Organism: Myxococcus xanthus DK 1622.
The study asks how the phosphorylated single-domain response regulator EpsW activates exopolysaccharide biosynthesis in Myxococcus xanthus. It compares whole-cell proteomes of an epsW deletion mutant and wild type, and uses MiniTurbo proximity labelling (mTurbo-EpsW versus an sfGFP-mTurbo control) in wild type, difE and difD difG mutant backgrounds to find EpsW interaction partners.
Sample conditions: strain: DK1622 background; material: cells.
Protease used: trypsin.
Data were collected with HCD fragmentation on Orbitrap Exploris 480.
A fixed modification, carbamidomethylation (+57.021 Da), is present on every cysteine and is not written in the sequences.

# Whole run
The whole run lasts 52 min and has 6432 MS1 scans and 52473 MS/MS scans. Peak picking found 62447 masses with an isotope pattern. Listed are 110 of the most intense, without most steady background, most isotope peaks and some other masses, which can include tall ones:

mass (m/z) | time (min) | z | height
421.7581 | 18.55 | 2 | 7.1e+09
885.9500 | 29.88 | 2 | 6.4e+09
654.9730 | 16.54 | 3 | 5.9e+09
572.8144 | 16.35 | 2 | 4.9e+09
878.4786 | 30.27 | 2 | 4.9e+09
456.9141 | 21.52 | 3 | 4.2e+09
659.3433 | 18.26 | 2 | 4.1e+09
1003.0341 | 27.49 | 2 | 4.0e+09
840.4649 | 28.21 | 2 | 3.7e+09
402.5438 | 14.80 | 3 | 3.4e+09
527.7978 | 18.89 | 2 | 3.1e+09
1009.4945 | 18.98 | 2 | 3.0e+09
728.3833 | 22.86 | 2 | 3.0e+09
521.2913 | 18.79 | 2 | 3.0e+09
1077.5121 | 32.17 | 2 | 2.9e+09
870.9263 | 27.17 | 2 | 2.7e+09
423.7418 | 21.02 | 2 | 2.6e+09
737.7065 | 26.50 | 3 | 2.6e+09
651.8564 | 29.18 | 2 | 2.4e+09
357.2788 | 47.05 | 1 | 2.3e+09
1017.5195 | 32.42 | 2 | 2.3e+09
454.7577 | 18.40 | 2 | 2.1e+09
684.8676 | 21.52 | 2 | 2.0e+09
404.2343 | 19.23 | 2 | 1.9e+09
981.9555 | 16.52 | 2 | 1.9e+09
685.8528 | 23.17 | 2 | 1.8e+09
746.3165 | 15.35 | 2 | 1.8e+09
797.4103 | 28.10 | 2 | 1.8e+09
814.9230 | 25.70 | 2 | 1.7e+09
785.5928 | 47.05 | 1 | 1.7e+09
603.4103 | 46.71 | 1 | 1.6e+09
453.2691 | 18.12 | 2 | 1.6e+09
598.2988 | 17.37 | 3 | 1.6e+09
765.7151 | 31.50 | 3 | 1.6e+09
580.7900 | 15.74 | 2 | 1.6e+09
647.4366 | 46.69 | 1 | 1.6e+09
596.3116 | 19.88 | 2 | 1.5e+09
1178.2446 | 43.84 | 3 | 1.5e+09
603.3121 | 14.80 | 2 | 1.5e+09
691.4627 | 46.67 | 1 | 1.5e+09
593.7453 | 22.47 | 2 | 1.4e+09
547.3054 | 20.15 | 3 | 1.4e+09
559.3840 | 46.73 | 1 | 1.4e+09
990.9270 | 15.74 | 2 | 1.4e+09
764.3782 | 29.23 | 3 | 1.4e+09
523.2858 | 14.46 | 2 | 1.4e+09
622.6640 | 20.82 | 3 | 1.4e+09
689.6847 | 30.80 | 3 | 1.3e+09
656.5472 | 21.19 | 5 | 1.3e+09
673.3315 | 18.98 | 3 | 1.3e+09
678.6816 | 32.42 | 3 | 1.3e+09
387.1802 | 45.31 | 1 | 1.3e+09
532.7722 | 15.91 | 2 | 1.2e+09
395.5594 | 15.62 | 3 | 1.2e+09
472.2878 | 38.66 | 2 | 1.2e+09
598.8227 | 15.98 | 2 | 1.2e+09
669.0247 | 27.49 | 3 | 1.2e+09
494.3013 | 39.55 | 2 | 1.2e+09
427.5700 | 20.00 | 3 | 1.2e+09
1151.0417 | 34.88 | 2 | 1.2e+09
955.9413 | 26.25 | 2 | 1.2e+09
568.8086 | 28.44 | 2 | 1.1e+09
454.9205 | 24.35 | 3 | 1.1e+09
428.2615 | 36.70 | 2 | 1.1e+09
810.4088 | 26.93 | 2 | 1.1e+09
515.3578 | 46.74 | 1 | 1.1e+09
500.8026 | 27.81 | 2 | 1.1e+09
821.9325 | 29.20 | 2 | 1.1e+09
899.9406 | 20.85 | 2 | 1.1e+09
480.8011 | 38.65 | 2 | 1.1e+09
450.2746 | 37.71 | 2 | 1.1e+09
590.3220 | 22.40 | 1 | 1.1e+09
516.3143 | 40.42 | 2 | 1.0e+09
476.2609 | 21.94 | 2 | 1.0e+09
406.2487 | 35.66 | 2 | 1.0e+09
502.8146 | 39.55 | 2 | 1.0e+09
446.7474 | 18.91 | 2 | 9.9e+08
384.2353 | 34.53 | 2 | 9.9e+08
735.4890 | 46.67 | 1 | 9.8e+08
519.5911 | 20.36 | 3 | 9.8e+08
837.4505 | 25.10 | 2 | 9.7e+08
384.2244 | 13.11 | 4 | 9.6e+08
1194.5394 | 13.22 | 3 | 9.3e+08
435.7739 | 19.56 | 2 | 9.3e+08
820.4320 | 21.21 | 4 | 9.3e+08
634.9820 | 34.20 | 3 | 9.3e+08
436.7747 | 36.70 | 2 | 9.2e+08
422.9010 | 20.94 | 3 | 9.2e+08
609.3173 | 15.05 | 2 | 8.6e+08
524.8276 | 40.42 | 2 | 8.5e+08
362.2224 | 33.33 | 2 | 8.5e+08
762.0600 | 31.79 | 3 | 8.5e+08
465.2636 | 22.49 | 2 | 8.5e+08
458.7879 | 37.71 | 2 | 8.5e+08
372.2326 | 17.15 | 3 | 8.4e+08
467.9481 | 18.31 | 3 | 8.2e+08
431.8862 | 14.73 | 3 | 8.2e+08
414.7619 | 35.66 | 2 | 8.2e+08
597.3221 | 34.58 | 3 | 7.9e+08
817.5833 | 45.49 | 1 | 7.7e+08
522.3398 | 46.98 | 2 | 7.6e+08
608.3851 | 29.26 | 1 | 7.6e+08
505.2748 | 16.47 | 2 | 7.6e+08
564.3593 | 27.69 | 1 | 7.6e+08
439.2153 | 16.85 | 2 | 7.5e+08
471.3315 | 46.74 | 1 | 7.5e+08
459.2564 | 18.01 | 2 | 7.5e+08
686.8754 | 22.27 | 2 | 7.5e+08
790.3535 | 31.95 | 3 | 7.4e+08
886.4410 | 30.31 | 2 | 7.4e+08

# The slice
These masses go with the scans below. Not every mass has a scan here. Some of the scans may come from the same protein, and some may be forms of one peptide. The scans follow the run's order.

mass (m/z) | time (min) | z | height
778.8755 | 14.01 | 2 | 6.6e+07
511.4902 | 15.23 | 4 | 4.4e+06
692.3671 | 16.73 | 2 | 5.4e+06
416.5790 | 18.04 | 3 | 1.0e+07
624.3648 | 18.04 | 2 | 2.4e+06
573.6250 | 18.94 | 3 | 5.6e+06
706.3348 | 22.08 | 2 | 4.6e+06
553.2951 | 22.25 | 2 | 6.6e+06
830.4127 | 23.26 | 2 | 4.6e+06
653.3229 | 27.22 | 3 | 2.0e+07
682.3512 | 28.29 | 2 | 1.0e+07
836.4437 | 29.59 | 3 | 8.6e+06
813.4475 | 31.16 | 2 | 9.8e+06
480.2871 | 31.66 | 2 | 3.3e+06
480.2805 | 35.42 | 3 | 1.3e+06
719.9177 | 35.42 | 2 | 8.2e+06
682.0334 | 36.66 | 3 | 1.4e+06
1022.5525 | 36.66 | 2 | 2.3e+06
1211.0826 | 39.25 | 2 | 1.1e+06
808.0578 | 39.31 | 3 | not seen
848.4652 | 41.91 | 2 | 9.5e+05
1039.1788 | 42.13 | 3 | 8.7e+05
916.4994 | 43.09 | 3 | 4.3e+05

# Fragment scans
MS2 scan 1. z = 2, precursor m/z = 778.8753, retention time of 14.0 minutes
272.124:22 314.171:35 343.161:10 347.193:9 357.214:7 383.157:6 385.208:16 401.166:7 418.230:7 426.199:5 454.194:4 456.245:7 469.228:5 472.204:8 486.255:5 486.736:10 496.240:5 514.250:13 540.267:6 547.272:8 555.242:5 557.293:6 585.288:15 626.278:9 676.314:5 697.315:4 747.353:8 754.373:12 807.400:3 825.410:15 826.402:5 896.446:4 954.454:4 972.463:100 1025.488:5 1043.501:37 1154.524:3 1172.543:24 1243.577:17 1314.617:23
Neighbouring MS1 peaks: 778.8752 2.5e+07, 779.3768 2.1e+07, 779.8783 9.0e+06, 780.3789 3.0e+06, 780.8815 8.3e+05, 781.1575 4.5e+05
Sequence: no peptide assigned

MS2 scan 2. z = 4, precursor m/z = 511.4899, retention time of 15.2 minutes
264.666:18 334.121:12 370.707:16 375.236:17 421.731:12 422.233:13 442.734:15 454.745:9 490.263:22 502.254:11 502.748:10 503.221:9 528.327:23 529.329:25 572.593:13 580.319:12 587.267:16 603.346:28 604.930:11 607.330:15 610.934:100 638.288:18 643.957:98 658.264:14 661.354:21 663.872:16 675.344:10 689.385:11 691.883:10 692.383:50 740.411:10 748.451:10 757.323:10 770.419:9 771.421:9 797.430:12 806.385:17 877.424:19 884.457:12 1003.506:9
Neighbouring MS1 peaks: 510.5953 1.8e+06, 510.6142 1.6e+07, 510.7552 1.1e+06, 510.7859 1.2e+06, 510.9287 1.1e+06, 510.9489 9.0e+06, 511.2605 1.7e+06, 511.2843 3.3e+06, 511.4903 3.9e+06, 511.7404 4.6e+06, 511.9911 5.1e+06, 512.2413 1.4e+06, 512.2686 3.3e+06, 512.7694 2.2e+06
Sequence: IVDRCPECESGHLDLSR
Reliability: 99%
Runners-up: none
Ion assignments:
370.707 → y6 2+
375.236 → y3
442.734 → y8 2+
490.263 → y4
572.593 → y14 3+
587.267 → y10 2+
603.346 → y5
610.934 → y15 3+
643.957 → y16 3+
740.411 → y6
797.430 → y7
884.457 → y8

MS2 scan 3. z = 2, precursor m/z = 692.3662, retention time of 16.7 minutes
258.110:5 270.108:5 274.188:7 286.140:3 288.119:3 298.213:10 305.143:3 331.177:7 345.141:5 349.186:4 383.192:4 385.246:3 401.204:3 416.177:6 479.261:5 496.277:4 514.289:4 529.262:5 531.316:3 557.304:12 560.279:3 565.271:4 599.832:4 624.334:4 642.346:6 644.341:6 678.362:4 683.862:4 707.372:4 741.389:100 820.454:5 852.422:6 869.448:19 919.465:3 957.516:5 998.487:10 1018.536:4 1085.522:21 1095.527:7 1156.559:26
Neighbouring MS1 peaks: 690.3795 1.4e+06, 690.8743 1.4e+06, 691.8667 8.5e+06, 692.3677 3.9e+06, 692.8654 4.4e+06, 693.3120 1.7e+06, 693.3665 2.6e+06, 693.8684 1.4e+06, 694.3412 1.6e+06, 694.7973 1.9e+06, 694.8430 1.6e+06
Sequence: LLASEQPSPGEVR as its M+1 isotope
Reliability: 99%
Runners-up: none
Ion assignments:
258.110 → EQ internal
270.108 → ASE-H2O internal
274.188 → y2
286.140 → GEV internal
288.119 → ASE internal
298.213 → b3
345.141 → SEQ internal
383.192 → PGEV internal
385.246 → b4
401.204 → LASE internal
416.177 → ASEQ internal
496.277 → b5-H2O
514.289 → b5
557.304 → y5
624.334 → b6-H2O
642.346 → b6
644.341 → y6
741.389 → y7
852.422 → y8-NH3
869.448 → y8
998.487 → y9
1085.522 → y10
1156.559 → y11

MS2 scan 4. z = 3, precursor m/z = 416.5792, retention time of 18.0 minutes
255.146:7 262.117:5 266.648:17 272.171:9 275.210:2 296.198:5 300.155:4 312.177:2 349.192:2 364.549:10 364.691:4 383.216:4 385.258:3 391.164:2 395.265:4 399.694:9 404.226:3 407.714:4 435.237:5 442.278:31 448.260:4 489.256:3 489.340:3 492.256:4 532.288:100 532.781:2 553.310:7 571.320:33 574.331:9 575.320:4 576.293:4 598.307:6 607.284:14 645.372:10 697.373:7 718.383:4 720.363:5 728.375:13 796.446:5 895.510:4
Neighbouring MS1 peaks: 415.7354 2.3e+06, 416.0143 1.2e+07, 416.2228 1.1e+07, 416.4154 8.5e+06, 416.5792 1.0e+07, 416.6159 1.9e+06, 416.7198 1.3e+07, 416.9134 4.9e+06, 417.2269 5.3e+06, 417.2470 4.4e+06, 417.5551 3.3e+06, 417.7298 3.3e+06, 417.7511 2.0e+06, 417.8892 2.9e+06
Sequence: GVPVVVVSQAHR
Reliability: 90%
Runners-up: none
Ion assignments:
312.177 → y2
349.192 → y6 2+
364.549 → y10 3+
383.216 → y3
448.260 → y8 2+
598.307 → y5
697.373 → y6
796.446 → y7
895.510 → y8
Likely also present: NFEGPLR (2+), giving b2 262.117, y3 385.258, b3 391.164, y4 442.278, y5 571.320

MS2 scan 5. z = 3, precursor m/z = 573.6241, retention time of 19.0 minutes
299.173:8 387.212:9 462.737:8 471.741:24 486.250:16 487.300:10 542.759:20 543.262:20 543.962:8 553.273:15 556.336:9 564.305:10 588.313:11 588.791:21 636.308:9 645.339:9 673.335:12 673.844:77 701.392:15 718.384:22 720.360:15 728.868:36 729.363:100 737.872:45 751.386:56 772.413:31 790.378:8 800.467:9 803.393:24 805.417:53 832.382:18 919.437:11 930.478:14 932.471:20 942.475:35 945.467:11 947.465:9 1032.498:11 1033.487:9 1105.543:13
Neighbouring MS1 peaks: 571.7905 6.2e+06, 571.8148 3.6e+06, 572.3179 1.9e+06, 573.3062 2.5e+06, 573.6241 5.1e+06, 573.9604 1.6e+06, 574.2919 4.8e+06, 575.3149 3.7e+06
Sequence: LMQGLAYHSGSSGALAR
Reliability: 99%
Runners-up: none
Ion assignments:
299.173 → QGL internal
462.737 → y10-H2O 2+
471.741 → y10 2+
487.300 → y5
553.273 → y11 2+
588.791 → y12 2+
645.339 → y13 2+
673.844 → y14 2+
718.384 → y8
728.868 → y15-H2O 2+
729.363 → y15-NH3 2+
737.872 → y15 2+
803.393 → y16 2+
805.417 → y9
942.475 → y10
1105.543 → y11

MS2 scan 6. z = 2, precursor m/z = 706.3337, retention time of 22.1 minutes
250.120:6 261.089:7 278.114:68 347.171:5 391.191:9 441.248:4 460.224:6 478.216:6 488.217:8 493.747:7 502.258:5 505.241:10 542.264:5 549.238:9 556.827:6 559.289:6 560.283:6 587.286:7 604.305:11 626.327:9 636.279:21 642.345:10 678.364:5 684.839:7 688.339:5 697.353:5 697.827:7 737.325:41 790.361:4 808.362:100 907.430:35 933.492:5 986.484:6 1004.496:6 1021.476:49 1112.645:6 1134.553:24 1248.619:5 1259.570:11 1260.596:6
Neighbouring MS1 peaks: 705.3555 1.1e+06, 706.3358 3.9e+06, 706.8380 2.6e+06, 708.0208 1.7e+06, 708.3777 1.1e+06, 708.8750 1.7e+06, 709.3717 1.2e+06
Sequence: YNLNVATSAMGDR
Reliability: 99%
Runners-up: none
Ion assignments:
250.120 → a2
261.089 → b2-NH3
278.114 → b2
347.171 → y3
391.191 → b3
441.248 → NLNV internal
478.216 → y4
488.217 → b4-NH3
505.241 → b4
549.238 → y5
587.286 → b5-NH3
604.305 → b5
636.279 → y6
697.827 → p-NH3 2+
737.325 → y7
790.361 → y8-H2O
808.362 → y8
907.430 → y9
1021.476 → y10
1134.553 → y11
1248.619 → y12

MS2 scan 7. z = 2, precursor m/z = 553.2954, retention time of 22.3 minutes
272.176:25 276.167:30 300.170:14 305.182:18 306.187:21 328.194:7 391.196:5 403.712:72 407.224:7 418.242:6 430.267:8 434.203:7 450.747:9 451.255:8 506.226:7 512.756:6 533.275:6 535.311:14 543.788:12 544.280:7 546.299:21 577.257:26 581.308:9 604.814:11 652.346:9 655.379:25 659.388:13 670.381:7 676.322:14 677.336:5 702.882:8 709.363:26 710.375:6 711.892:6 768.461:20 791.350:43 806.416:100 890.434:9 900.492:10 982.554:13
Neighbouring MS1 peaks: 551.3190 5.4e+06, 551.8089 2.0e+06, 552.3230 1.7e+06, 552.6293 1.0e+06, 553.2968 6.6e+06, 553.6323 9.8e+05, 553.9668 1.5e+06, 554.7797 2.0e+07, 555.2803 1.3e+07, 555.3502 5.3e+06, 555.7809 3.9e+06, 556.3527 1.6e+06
Sequence: LWPGAYTAAR
Reliability: 99%
Runners-up: none
Ion assignments:
272.176 → a2
300.170 → b2
403.712 → y8 2+
418.242 → y4
581.308 → y5
652.346 → y6
709.363 → y7
806.416 → y8

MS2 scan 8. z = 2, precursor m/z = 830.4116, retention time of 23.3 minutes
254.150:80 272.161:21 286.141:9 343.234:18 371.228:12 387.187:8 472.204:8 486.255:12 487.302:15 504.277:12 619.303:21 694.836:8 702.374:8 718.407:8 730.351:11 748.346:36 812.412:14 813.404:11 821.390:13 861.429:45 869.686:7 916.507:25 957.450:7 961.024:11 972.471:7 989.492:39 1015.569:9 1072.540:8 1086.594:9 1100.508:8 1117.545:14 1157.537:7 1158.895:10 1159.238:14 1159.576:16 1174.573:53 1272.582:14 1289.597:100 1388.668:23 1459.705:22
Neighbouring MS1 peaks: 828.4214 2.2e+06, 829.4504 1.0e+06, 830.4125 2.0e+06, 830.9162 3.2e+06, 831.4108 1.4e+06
Sequence: VTAVDGQQLEDTLDR
Reliability: 99%
Runners-up: none
Ion assignments:
254.150 → b3-H2O
272.161 → b3
286.141 → AVD internal
343.234 → a4
371.228 → b4
387.187 → TAVD internal
486.255 → b5
504.277 → y4
619.303 → y5
694.836 → y12 2+
730.351 → y13 2+
748.346 → y6
861.429 → y7
972.471 → y8-NH3
989.492 → y8
1117.545 → y9
1157.537 → y10-NH3
1174.573 → y10
1289.597 → y11
1388.668 → y12
1459.705 → y13

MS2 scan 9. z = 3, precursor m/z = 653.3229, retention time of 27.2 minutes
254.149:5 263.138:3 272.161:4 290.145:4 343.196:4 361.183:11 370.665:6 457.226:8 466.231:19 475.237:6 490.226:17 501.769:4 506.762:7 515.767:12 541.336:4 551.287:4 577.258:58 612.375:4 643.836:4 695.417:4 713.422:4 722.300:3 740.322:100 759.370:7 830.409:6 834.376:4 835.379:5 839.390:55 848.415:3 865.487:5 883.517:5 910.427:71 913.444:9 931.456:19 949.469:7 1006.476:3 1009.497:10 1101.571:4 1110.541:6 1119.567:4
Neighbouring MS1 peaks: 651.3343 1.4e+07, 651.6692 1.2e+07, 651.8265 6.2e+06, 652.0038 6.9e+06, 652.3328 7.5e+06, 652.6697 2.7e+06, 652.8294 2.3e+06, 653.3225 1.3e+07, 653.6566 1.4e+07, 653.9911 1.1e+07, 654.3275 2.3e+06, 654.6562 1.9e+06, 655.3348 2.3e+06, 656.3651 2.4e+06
Sequence: YYALHTFLTACAGERGK
Reliability: 60%
Runners-up: none
Ion assignments:
466.231 → y9-H2O 2+
475.237 → y9 2+
759.370 → y7-H2O
830.409 → y8-H2O
848.415 → y8
931.456 → y9-H2O
949.469 → y9
1009.497 → b8

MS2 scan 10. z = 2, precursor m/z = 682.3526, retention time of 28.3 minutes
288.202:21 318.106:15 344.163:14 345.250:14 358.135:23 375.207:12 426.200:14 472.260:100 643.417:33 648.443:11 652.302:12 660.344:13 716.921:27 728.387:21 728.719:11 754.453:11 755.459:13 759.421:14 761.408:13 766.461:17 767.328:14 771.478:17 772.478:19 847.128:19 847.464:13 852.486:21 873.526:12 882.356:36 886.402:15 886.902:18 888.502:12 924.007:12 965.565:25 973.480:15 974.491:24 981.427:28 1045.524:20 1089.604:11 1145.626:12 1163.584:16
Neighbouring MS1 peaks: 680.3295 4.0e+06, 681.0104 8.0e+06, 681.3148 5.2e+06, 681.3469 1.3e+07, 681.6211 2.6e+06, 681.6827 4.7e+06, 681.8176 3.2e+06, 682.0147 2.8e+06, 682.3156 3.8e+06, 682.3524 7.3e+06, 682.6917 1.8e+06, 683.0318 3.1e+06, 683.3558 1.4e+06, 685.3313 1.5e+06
Sequence: unidentified

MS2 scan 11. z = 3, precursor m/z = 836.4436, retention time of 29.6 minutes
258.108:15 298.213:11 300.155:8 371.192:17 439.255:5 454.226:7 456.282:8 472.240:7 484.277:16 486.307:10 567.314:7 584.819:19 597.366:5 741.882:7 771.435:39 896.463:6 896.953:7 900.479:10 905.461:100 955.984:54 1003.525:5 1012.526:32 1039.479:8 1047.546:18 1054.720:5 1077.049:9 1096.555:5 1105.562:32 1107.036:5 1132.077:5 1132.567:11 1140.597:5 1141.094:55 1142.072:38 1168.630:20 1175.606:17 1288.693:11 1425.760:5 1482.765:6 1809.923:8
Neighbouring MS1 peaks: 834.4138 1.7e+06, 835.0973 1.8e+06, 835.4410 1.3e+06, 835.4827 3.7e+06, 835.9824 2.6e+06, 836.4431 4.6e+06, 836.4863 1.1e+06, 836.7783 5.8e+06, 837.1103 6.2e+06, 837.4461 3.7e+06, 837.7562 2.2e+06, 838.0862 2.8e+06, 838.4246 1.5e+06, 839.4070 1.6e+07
Sequence: LLAGELTPTEGHLQFEPSTPTLR
Reliability: 99%
Runners-up: none
Ion assignments:
258.108 → AGE internal
298.213 → b3
300.155 → GEL internal
371.192 → LAGE internal
456.282 → a5
484.277 → b5
486.307 → y4
597.366 → b6
741.882 → y13 2+
771.435 → y7
896.463 → y16-H2O 2+
896.953 → y16-NH3 2+
900.479 → y8
905.461 → y16 2+
955.984 → y17 2+
1003.525 → y18-H2O 2+
1012.526 → y18 2+
1047.546 → y9
1077.049 → y19 2+
1096.555 → y20-H2O 2+
1105.562 → y20 2+
1132.077 → y21-H2O 2+
1132.567 → y21-NH3 2+
1175.606 → y10
1288.693 → y11
1425.760 → y12
1482.765 → y13
1809.923 → y16

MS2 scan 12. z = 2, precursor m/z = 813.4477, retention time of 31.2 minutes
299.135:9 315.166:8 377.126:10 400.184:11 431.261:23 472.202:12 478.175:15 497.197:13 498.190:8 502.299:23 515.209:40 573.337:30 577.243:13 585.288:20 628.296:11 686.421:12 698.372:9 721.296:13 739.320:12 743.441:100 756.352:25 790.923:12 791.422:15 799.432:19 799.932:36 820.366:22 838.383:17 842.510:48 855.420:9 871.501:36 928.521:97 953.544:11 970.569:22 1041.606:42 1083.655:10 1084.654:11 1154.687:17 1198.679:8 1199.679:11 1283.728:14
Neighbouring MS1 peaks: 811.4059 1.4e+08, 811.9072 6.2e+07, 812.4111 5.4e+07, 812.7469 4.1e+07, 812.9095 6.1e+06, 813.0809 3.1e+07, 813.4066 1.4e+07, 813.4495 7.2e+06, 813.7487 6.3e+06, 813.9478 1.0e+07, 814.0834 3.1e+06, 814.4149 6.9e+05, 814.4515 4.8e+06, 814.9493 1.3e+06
Sequence: AGDVELLGPVNLSVSR
Reliability: 90%
Runners-up: none
Ion assignments:
315.166 → NLS internal
472.202 → b5
585.288 → b6
698.372 → b7
871.501 → y8
928.521 → y9
1041.606 → y10
1154.687 → y11
1283.728 → y12
Likely also present: CSFTVSGVPSNTDLQVGLAAGGGLK (3+), giving y5 431.261, y6 502.299, y7 573.337, y8 686.421, y9 743.441, y10 842.510, y11 970.569, y12 1083.655, y13 1198.679

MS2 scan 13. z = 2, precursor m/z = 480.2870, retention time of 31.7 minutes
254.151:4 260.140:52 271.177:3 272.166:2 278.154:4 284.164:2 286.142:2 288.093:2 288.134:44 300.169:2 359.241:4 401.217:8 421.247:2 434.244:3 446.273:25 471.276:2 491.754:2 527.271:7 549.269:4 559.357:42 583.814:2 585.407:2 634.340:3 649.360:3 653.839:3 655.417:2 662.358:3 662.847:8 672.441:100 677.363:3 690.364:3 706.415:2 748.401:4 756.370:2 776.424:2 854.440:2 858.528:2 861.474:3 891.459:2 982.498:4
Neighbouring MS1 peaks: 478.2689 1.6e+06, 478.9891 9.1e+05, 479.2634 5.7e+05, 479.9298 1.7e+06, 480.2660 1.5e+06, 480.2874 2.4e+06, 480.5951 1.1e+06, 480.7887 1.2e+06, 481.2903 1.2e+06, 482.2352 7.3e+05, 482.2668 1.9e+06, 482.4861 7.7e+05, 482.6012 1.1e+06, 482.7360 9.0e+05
Sequence: TWLISALR
Reliability: 99%
Runners-up: none
Ion assignments:
260.140 → a2
271.177 → y2-NH3
288.134 → b2
300.169 → WL internal
359.241 → y3
401.217 → b3
421.247 → y7-NH3 2+
446.273 → y4
559.357 → y5
655.417 → y6-NH3
672.441 → y6
858.528 → y7

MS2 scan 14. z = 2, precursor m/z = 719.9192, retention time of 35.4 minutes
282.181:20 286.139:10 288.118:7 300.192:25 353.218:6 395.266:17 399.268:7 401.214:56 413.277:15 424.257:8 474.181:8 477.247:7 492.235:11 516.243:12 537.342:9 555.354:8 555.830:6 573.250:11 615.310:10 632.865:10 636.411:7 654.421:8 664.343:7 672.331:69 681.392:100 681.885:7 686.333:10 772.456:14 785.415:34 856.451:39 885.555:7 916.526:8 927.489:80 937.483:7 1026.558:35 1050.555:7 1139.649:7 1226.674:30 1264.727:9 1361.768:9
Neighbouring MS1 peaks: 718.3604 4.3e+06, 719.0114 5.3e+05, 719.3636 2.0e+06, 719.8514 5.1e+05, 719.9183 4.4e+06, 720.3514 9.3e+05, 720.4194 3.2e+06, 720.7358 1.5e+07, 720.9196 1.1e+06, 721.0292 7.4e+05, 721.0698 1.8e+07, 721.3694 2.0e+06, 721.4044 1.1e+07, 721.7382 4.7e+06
Sequence: VLSLVAALGVDPER
Reliability: 99%
Runners-up: none
Ion assignments:
282.181 → b3-H2O
300.192 → b3
395.266 → b4-H2O
401.214 → y3
413.277 → b4
516.243 → y4
615.310 → y5
636.411 → b7-H2O
654.421 → b7
672.331 → y6
785.415 → y7
856.451 → y8
927.489 → y9
1026.558 → y10
1139.649 → y11
1226.674 → y12
Likely also present: DATGEVIIPPGPQLGGLVVEAK (3+), giving b3 288.118, b5 474.181, b6 573.250, b7 686.333, y8 772.456, y13 1264.727

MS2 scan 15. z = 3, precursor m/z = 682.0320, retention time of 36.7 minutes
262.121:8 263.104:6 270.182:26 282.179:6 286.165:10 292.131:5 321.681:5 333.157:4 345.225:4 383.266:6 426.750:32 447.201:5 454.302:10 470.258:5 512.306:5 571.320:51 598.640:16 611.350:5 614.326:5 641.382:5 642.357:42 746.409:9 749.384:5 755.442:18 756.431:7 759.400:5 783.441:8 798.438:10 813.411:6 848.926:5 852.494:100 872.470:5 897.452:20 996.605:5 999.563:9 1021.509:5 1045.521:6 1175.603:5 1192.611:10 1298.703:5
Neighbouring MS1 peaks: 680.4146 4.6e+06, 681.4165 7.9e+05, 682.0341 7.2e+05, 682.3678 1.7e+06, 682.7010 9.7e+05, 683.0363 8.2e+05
Sequence: GLVLEAYGAGNFPIAPELGR
Reliability: 99%
Runners-up: none
Ion assignments:
262.121 → NF internal
270.182 → b3
286.165 → y5 2+
292.131 → AYG internal
321.681 → y6 2+
345.225 → y3
383.266 → b4
426.750 → y8 2+
512.306 → b5
571.320 → y5
642.357 → y6
746.409 → b7
755.442 → y7
852.494 → y8
999.563 → y9
1045.521 → b11
1192.611 → b12

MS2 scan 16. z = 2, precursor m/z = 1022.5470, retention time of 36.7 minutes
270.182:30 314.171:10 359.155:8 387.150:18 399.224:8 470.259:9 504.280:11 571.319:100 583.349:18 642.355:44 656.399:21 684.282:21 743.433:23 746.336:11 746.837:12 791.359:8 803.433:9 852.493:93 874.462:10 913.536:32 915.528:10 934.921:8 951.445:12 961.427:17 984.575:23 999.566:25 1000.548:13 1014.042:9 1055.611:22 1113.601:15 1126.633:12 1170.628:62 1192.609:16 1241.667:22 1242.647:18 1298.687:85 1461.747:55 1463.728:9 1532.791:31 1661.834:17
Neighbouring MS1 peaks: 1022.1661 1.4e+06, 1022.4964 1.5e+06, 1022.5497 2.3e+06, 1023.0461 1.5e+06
Same neutral mass as scan 15, in a different charge state and at about the same time. Shared peaks include scan 15's b3, b12, y5, y6, y8 and y9.
Sequence: GLVLEAYGAGNFPIAPELGR
Reliability: 99%
Runners-up: none
Ion assignments:
270.182 → b3
314.171 → LEA internal
571.319 → y5
583.349 → b6
642.355 → y6
803.433 → b8
852.493 → y8
874.462 → b9
999.566 → y9
1014.042 → p-NH3 2+
1113.601 → y10
1170.628 → y11
1192.609 → b12
1241.667 → y12
1298.687 → y13
1461.747 → y14
1532.791 → y15
1661.834 → y16
Likely also present: AEGEPEAPVAAAEDTAAADTAAAAGLSPADLLK (3+), giving b4 387.150, y6 656.399, b7 684.282, y7 743.433, y9 913.536, b10 951.445, y10 984.575, y11 1055.611

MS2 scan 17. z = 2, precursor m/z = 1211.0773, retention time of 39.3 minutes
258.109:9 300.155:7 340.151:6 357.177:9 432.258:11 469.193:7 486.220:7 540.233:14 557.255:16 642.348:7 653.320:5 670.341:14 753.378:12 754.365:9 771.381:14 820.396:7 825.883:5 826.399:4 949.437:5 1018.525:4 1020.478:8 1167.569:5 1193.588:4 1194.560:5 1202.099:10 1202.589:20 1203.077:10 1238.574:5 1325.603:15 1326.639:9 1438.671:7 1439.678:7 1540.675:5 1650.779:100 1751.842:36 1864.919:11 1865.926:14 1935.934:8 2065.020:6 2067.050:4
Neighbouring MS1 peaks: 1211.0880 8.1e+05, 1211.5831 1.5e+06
Sequence: QEVEALTPDISAFAESWDSVAR
Reliability: 99%
Runners-up: none
Ion assignments:
258.109 → b2
300.155 → VEA internal
340.151 → b3-NH3
357.177 → b3
432.258 → y4
469.193 → b4-NH3
486.220 → b4
540.233 → b5-NH3
557.255 → b5
642.348 → a6
653.320 → b6-NH3
670.341 → b6
753.378 → b7-H2O
754.365 → b7-NH3
771.381 → b7
820.396 → y7
825.883 → y15 2+
949.437 → y8
1020.478 → y9
1202.099 → p-H2O 2+
1202.589 → p-NH3 2+
1238.574 → y11
1325.603 → y12
1438.671 → y13
1439.678 → y13 isotope
1650.779 → y15
1751.842 → y16
1864.919 → y17
1865.926 → y17 isotope
1935.934 → y18
2065.020 → y19

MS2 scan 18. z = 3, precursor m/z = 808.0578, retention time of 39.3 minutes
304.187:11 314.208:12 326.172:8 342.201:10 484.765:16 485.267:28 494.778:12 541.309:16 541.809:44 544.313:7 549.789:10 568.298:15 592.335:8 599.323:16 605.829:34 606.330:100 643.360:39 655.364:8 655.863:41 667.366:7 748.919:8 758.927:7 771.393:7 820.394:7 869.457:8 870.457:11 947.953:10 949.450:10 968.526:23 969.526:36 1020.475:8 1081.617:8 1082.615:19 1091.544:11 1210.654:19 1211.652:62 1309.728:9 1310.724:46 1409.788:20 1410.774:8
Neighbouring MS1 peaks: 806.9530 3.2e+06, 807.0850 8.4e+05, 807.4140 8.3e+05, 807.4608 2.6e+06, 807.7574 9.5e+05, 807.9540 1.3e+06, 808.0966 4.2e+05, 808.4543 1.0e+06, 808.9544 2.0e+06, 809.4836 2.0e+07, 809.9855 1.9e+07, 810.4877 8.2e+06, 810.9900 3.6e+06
Sequence: QEVEALTPDISAFAESWDSVAR as its M+1 isotope
Reliability: 60%
Runners-up: none
Ion assignments:
771.393 → b7
820.394 → y7
949.450 → y8
1020.475 → y9

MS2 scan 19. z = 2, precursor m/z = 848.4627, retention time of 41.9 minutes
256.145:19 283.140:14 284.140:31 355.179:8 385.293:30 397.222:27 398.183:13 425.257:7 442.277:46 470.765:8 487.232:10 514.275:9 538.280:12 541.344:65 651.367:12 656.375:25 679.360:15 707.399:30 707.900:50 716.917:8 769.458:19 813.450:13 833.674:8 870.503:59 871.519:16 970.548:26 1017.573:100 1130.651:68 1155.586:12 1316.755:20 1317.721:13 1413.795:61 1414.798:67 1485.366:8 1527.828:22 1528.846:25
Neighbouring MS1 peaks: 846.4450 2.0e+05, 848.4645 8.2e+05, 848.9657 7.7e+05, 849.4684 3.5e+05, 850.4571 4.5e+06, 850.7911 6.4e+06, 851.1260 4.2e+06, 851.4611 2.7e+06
Sequence: APNPWLFTLDVPGLR
Reliability: 99%
Runners-up: none
Ion assignments:
256.145 → PW-CO internal
283.140 → b3
284.140 → PW internal
397.222 → PWL internal
398.183 → NPW internal
425.257 → y4-NH3
442.277 → y4
541.344 → y5
656.375 → y6
679.360 → b6
707.399 → y12 2+
707.900 → y12 2+ isotope
769.458 → y7
870.503 → y8
1017.573 → y9
1130.651 → y10
1155.586 → b10
1316.755 → y11
1413.795 → y12
1414.798 → y12 isotope
1527.828 → y13

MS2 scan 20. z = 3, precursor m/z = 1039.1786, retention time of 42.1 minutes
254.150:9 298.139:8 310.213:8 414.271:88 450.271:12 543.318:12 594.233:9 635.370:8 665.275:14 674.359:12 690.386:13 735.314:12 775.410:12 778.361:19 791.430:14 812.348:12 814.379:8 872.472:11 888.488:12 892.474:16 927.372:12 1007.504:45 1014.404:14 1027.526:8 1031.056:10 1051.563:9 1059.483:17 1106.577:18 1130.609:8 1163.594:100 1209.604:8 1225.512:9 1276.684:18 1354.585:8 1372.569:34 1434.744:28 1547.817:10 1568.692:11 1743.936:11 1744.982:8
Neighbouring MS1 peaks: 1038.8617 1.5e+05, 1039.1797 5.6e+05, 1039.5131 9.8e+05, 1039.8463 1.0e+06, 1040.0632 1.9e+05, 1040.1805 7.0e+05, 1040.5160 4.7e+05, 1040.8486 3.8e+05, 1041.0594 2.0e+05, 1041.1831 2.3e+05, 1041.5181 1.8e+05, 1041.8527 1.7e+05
Sequence: VSEYDAFDSPNFPVLGTLGVDTTFEPGLK
Reliability: 99%
Runners-up: none
Ion assignments:
298.139 → b3-H2O
310.213 → PVL internal
414.271 → y4
543.318 → y5
594.233 → b5
665.275 → b6
690.386 → y6
791.430 → y7
812.348 → b7
872.472 → y17 2+
892.474 → y8
927.372 → b8
1007.504 → y9
1014.404 → b9
1051.563 → y20 2+
1106.577 → y10
1163.594 → y11
1225.512 → b11
1276.684 → y12
1372.569 → b12
1434.744 → y14
1547.817 → y15
1568.692 → b14
1743.936 → y17

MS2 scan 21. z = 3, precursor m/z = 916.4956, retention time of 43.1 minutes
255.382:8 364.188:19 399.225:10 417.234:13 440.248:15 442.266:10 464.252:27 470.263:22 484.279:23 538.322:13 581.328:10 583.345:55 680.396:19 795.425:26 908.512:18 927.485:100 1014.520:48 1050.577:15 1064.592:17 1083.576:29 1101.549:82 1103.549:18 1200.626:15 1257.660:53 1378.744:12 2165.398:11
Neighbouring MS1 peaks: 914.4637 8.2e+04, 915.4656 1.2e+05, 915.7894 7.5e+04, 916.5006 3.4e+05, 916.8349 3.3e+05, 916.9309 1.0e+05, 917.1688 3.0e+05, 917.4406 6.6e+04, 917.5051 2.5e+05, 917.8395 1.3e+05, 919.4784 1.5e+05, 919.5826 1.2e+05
Sequence: VAADLLPVDGVLVDLGVSSPQLDVAER
Reliability: 90%
Runners-up: none
Ion assignments:
399.225 → LDVA internal
442.266 → a5
464.252 → y8 2+
470.263 → b5
581.328 → PVDGVL internal
583.345 → b6
680.396 → b7
927.485 → y8
1014.520 → y9
1050.577 → b11
1101.549 → y10
1200.626 → y11
1257.660 → y12

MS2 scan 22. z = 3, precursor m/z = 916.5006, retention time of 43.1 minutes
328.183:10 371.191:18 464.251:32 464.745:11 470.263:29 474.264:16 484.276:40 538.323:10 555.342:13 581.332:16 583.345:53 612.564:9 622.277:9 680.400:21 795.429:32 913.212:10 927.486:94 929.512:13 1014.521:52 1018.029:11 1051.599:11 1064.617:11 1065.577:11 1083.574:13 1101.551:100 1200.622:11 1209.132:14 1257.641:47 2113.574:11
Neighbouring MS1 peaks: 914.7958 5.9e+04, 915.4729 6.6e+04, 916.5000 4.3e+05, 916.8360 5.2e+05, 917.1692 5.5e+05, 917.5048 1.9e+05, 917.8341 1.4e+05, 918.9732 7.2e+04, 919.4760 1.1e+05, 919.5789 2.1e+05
Same precursor as scan 21 and at about the same time. Shared peaks include scan 21's b6, b7, y8, y8 2+, y9, y10, y11 and y12.
Sequence: VAADLLPVDGVLVDLGVSSPQLDVAER
Reliability: 90%
Runners-up: none
Ion assignments:
371.191 → AADL internal
464.251 → y8 2+
470.263 → b5
474.264 → y4
581.332 → PVDGVL internal
583.345 → b6
680.400 → b7
927.486 → y8
1014.521 → y9
1101.551 → y10
1200.622 → y11
1257.641 → y12

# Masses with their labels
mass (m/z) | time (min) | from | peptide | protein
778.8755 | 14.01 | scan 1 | unknown | -
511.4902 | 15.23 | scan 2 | IVDRCPECESGHLDLSR | Lipoprotein (Q1D6G0)
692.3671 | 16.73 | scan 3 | LLASEQPSPGEVR as its M+1 isotope | ABC transporter, ATP-binding protein (Q1D5A7)
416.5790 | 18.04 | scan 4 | GVPVVVVSQAHR | ansA
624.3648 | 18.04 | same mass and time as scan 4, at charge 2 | GVPVVVVSQAHR | ansA
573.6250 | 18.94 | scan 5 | LMQGLAYHSGSSGALAR | ansA
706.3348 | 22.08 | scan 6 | YNLNVATSAMGDR | glp
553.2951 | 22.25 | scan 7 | LWPGAYTAAR | ABC transporter, ATP-binding protein (Q1D5A7)
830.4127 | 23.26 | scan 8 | VTAVDGQQLEDTLDR | Lipoprotein (Q1D6G0)
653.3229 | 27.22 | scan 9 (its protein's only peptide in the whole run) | YYALHTFLTACAGERGK (uncertain) | Type VI secretion-associated protein (Q1D307), if the peptide is right (rests on one peptide)
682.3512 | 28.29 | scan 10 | unknown | -
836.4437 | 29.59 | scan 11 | LLAGELTPTEGHLQFEPSTPTLR | ABC transporter, ATP-binding protein (Q1D5A7)
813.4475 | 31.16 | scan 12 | AGDVELLGPVNLSVSR | ABC transporter, ATP-binding protein (Q1D5A7)
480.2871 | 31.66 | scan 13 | TWLISALR | ABC transporter, ATP-binding protein (Q1D5A7)
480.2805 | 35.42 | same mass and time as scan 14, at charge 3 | VLSLVAALGVDPER | ABC transporter, ATP-binding protein (Q1D5A7)
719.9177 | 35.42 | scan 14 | VLSLVAALGVDPER | ABC transporter, ATP-binding protein (Q1D5A7)
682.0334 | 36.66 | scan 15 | GLVLEAYGAGNFPIAPELGR | ansA
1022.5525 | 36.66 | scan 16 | GLVLEAYGAGNFPIAPELGR | ansA
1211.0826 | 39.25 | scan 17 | QEVEALTPDISAFAESWDSVAR | ABC transporter, ATP-binding protein (Q1D5A7)
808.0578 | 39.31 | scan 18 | QEVEALTPDISAFAESWDSVAR as its M+1 isotope (uncertain) | ABC transporter, ATP-binding protein (Q1D5A7), if the peptide is right
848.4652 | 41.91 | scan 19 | APNPWLFTLDVPGLR | ABC transporter, ATP-binding protein (Q1D5A7)
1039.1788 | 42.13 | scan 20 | VSEYDAFDSPNFPVLGTLGVDTTFEPGLK | ansA
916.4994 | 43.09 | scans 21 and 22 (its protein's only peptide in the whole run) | VAADLLPVDGVLVDLGVSSPQLDVAER | rsmH (rests on one peptide)

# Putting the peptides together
- Scans 2 and 8: 2 peptides of Lipoprotein (MXAN_3573, Q1D6G0). These scans cover residues 98-114 and 205-219 of its 233 residues.
- Scans 3, 7, 11, 12, 13, 14, 17 and 19: 8 peptides of ABC transporter, ATP-binding protein (MXAN_3986, Q1D5A7). These scans cover residues 48-70, 74-95, 150-157, 190-199, 309-339 and 401-427 of its 500 residues. Scan 18 may belong here too.
- Scans 4, 5, 15, 16 and 20: 4 peptides of asparaginase (ansA, Q1D1X2). These scans cover residues 160-188, 226-245, 258-269 and 303-319 of its 353 residues.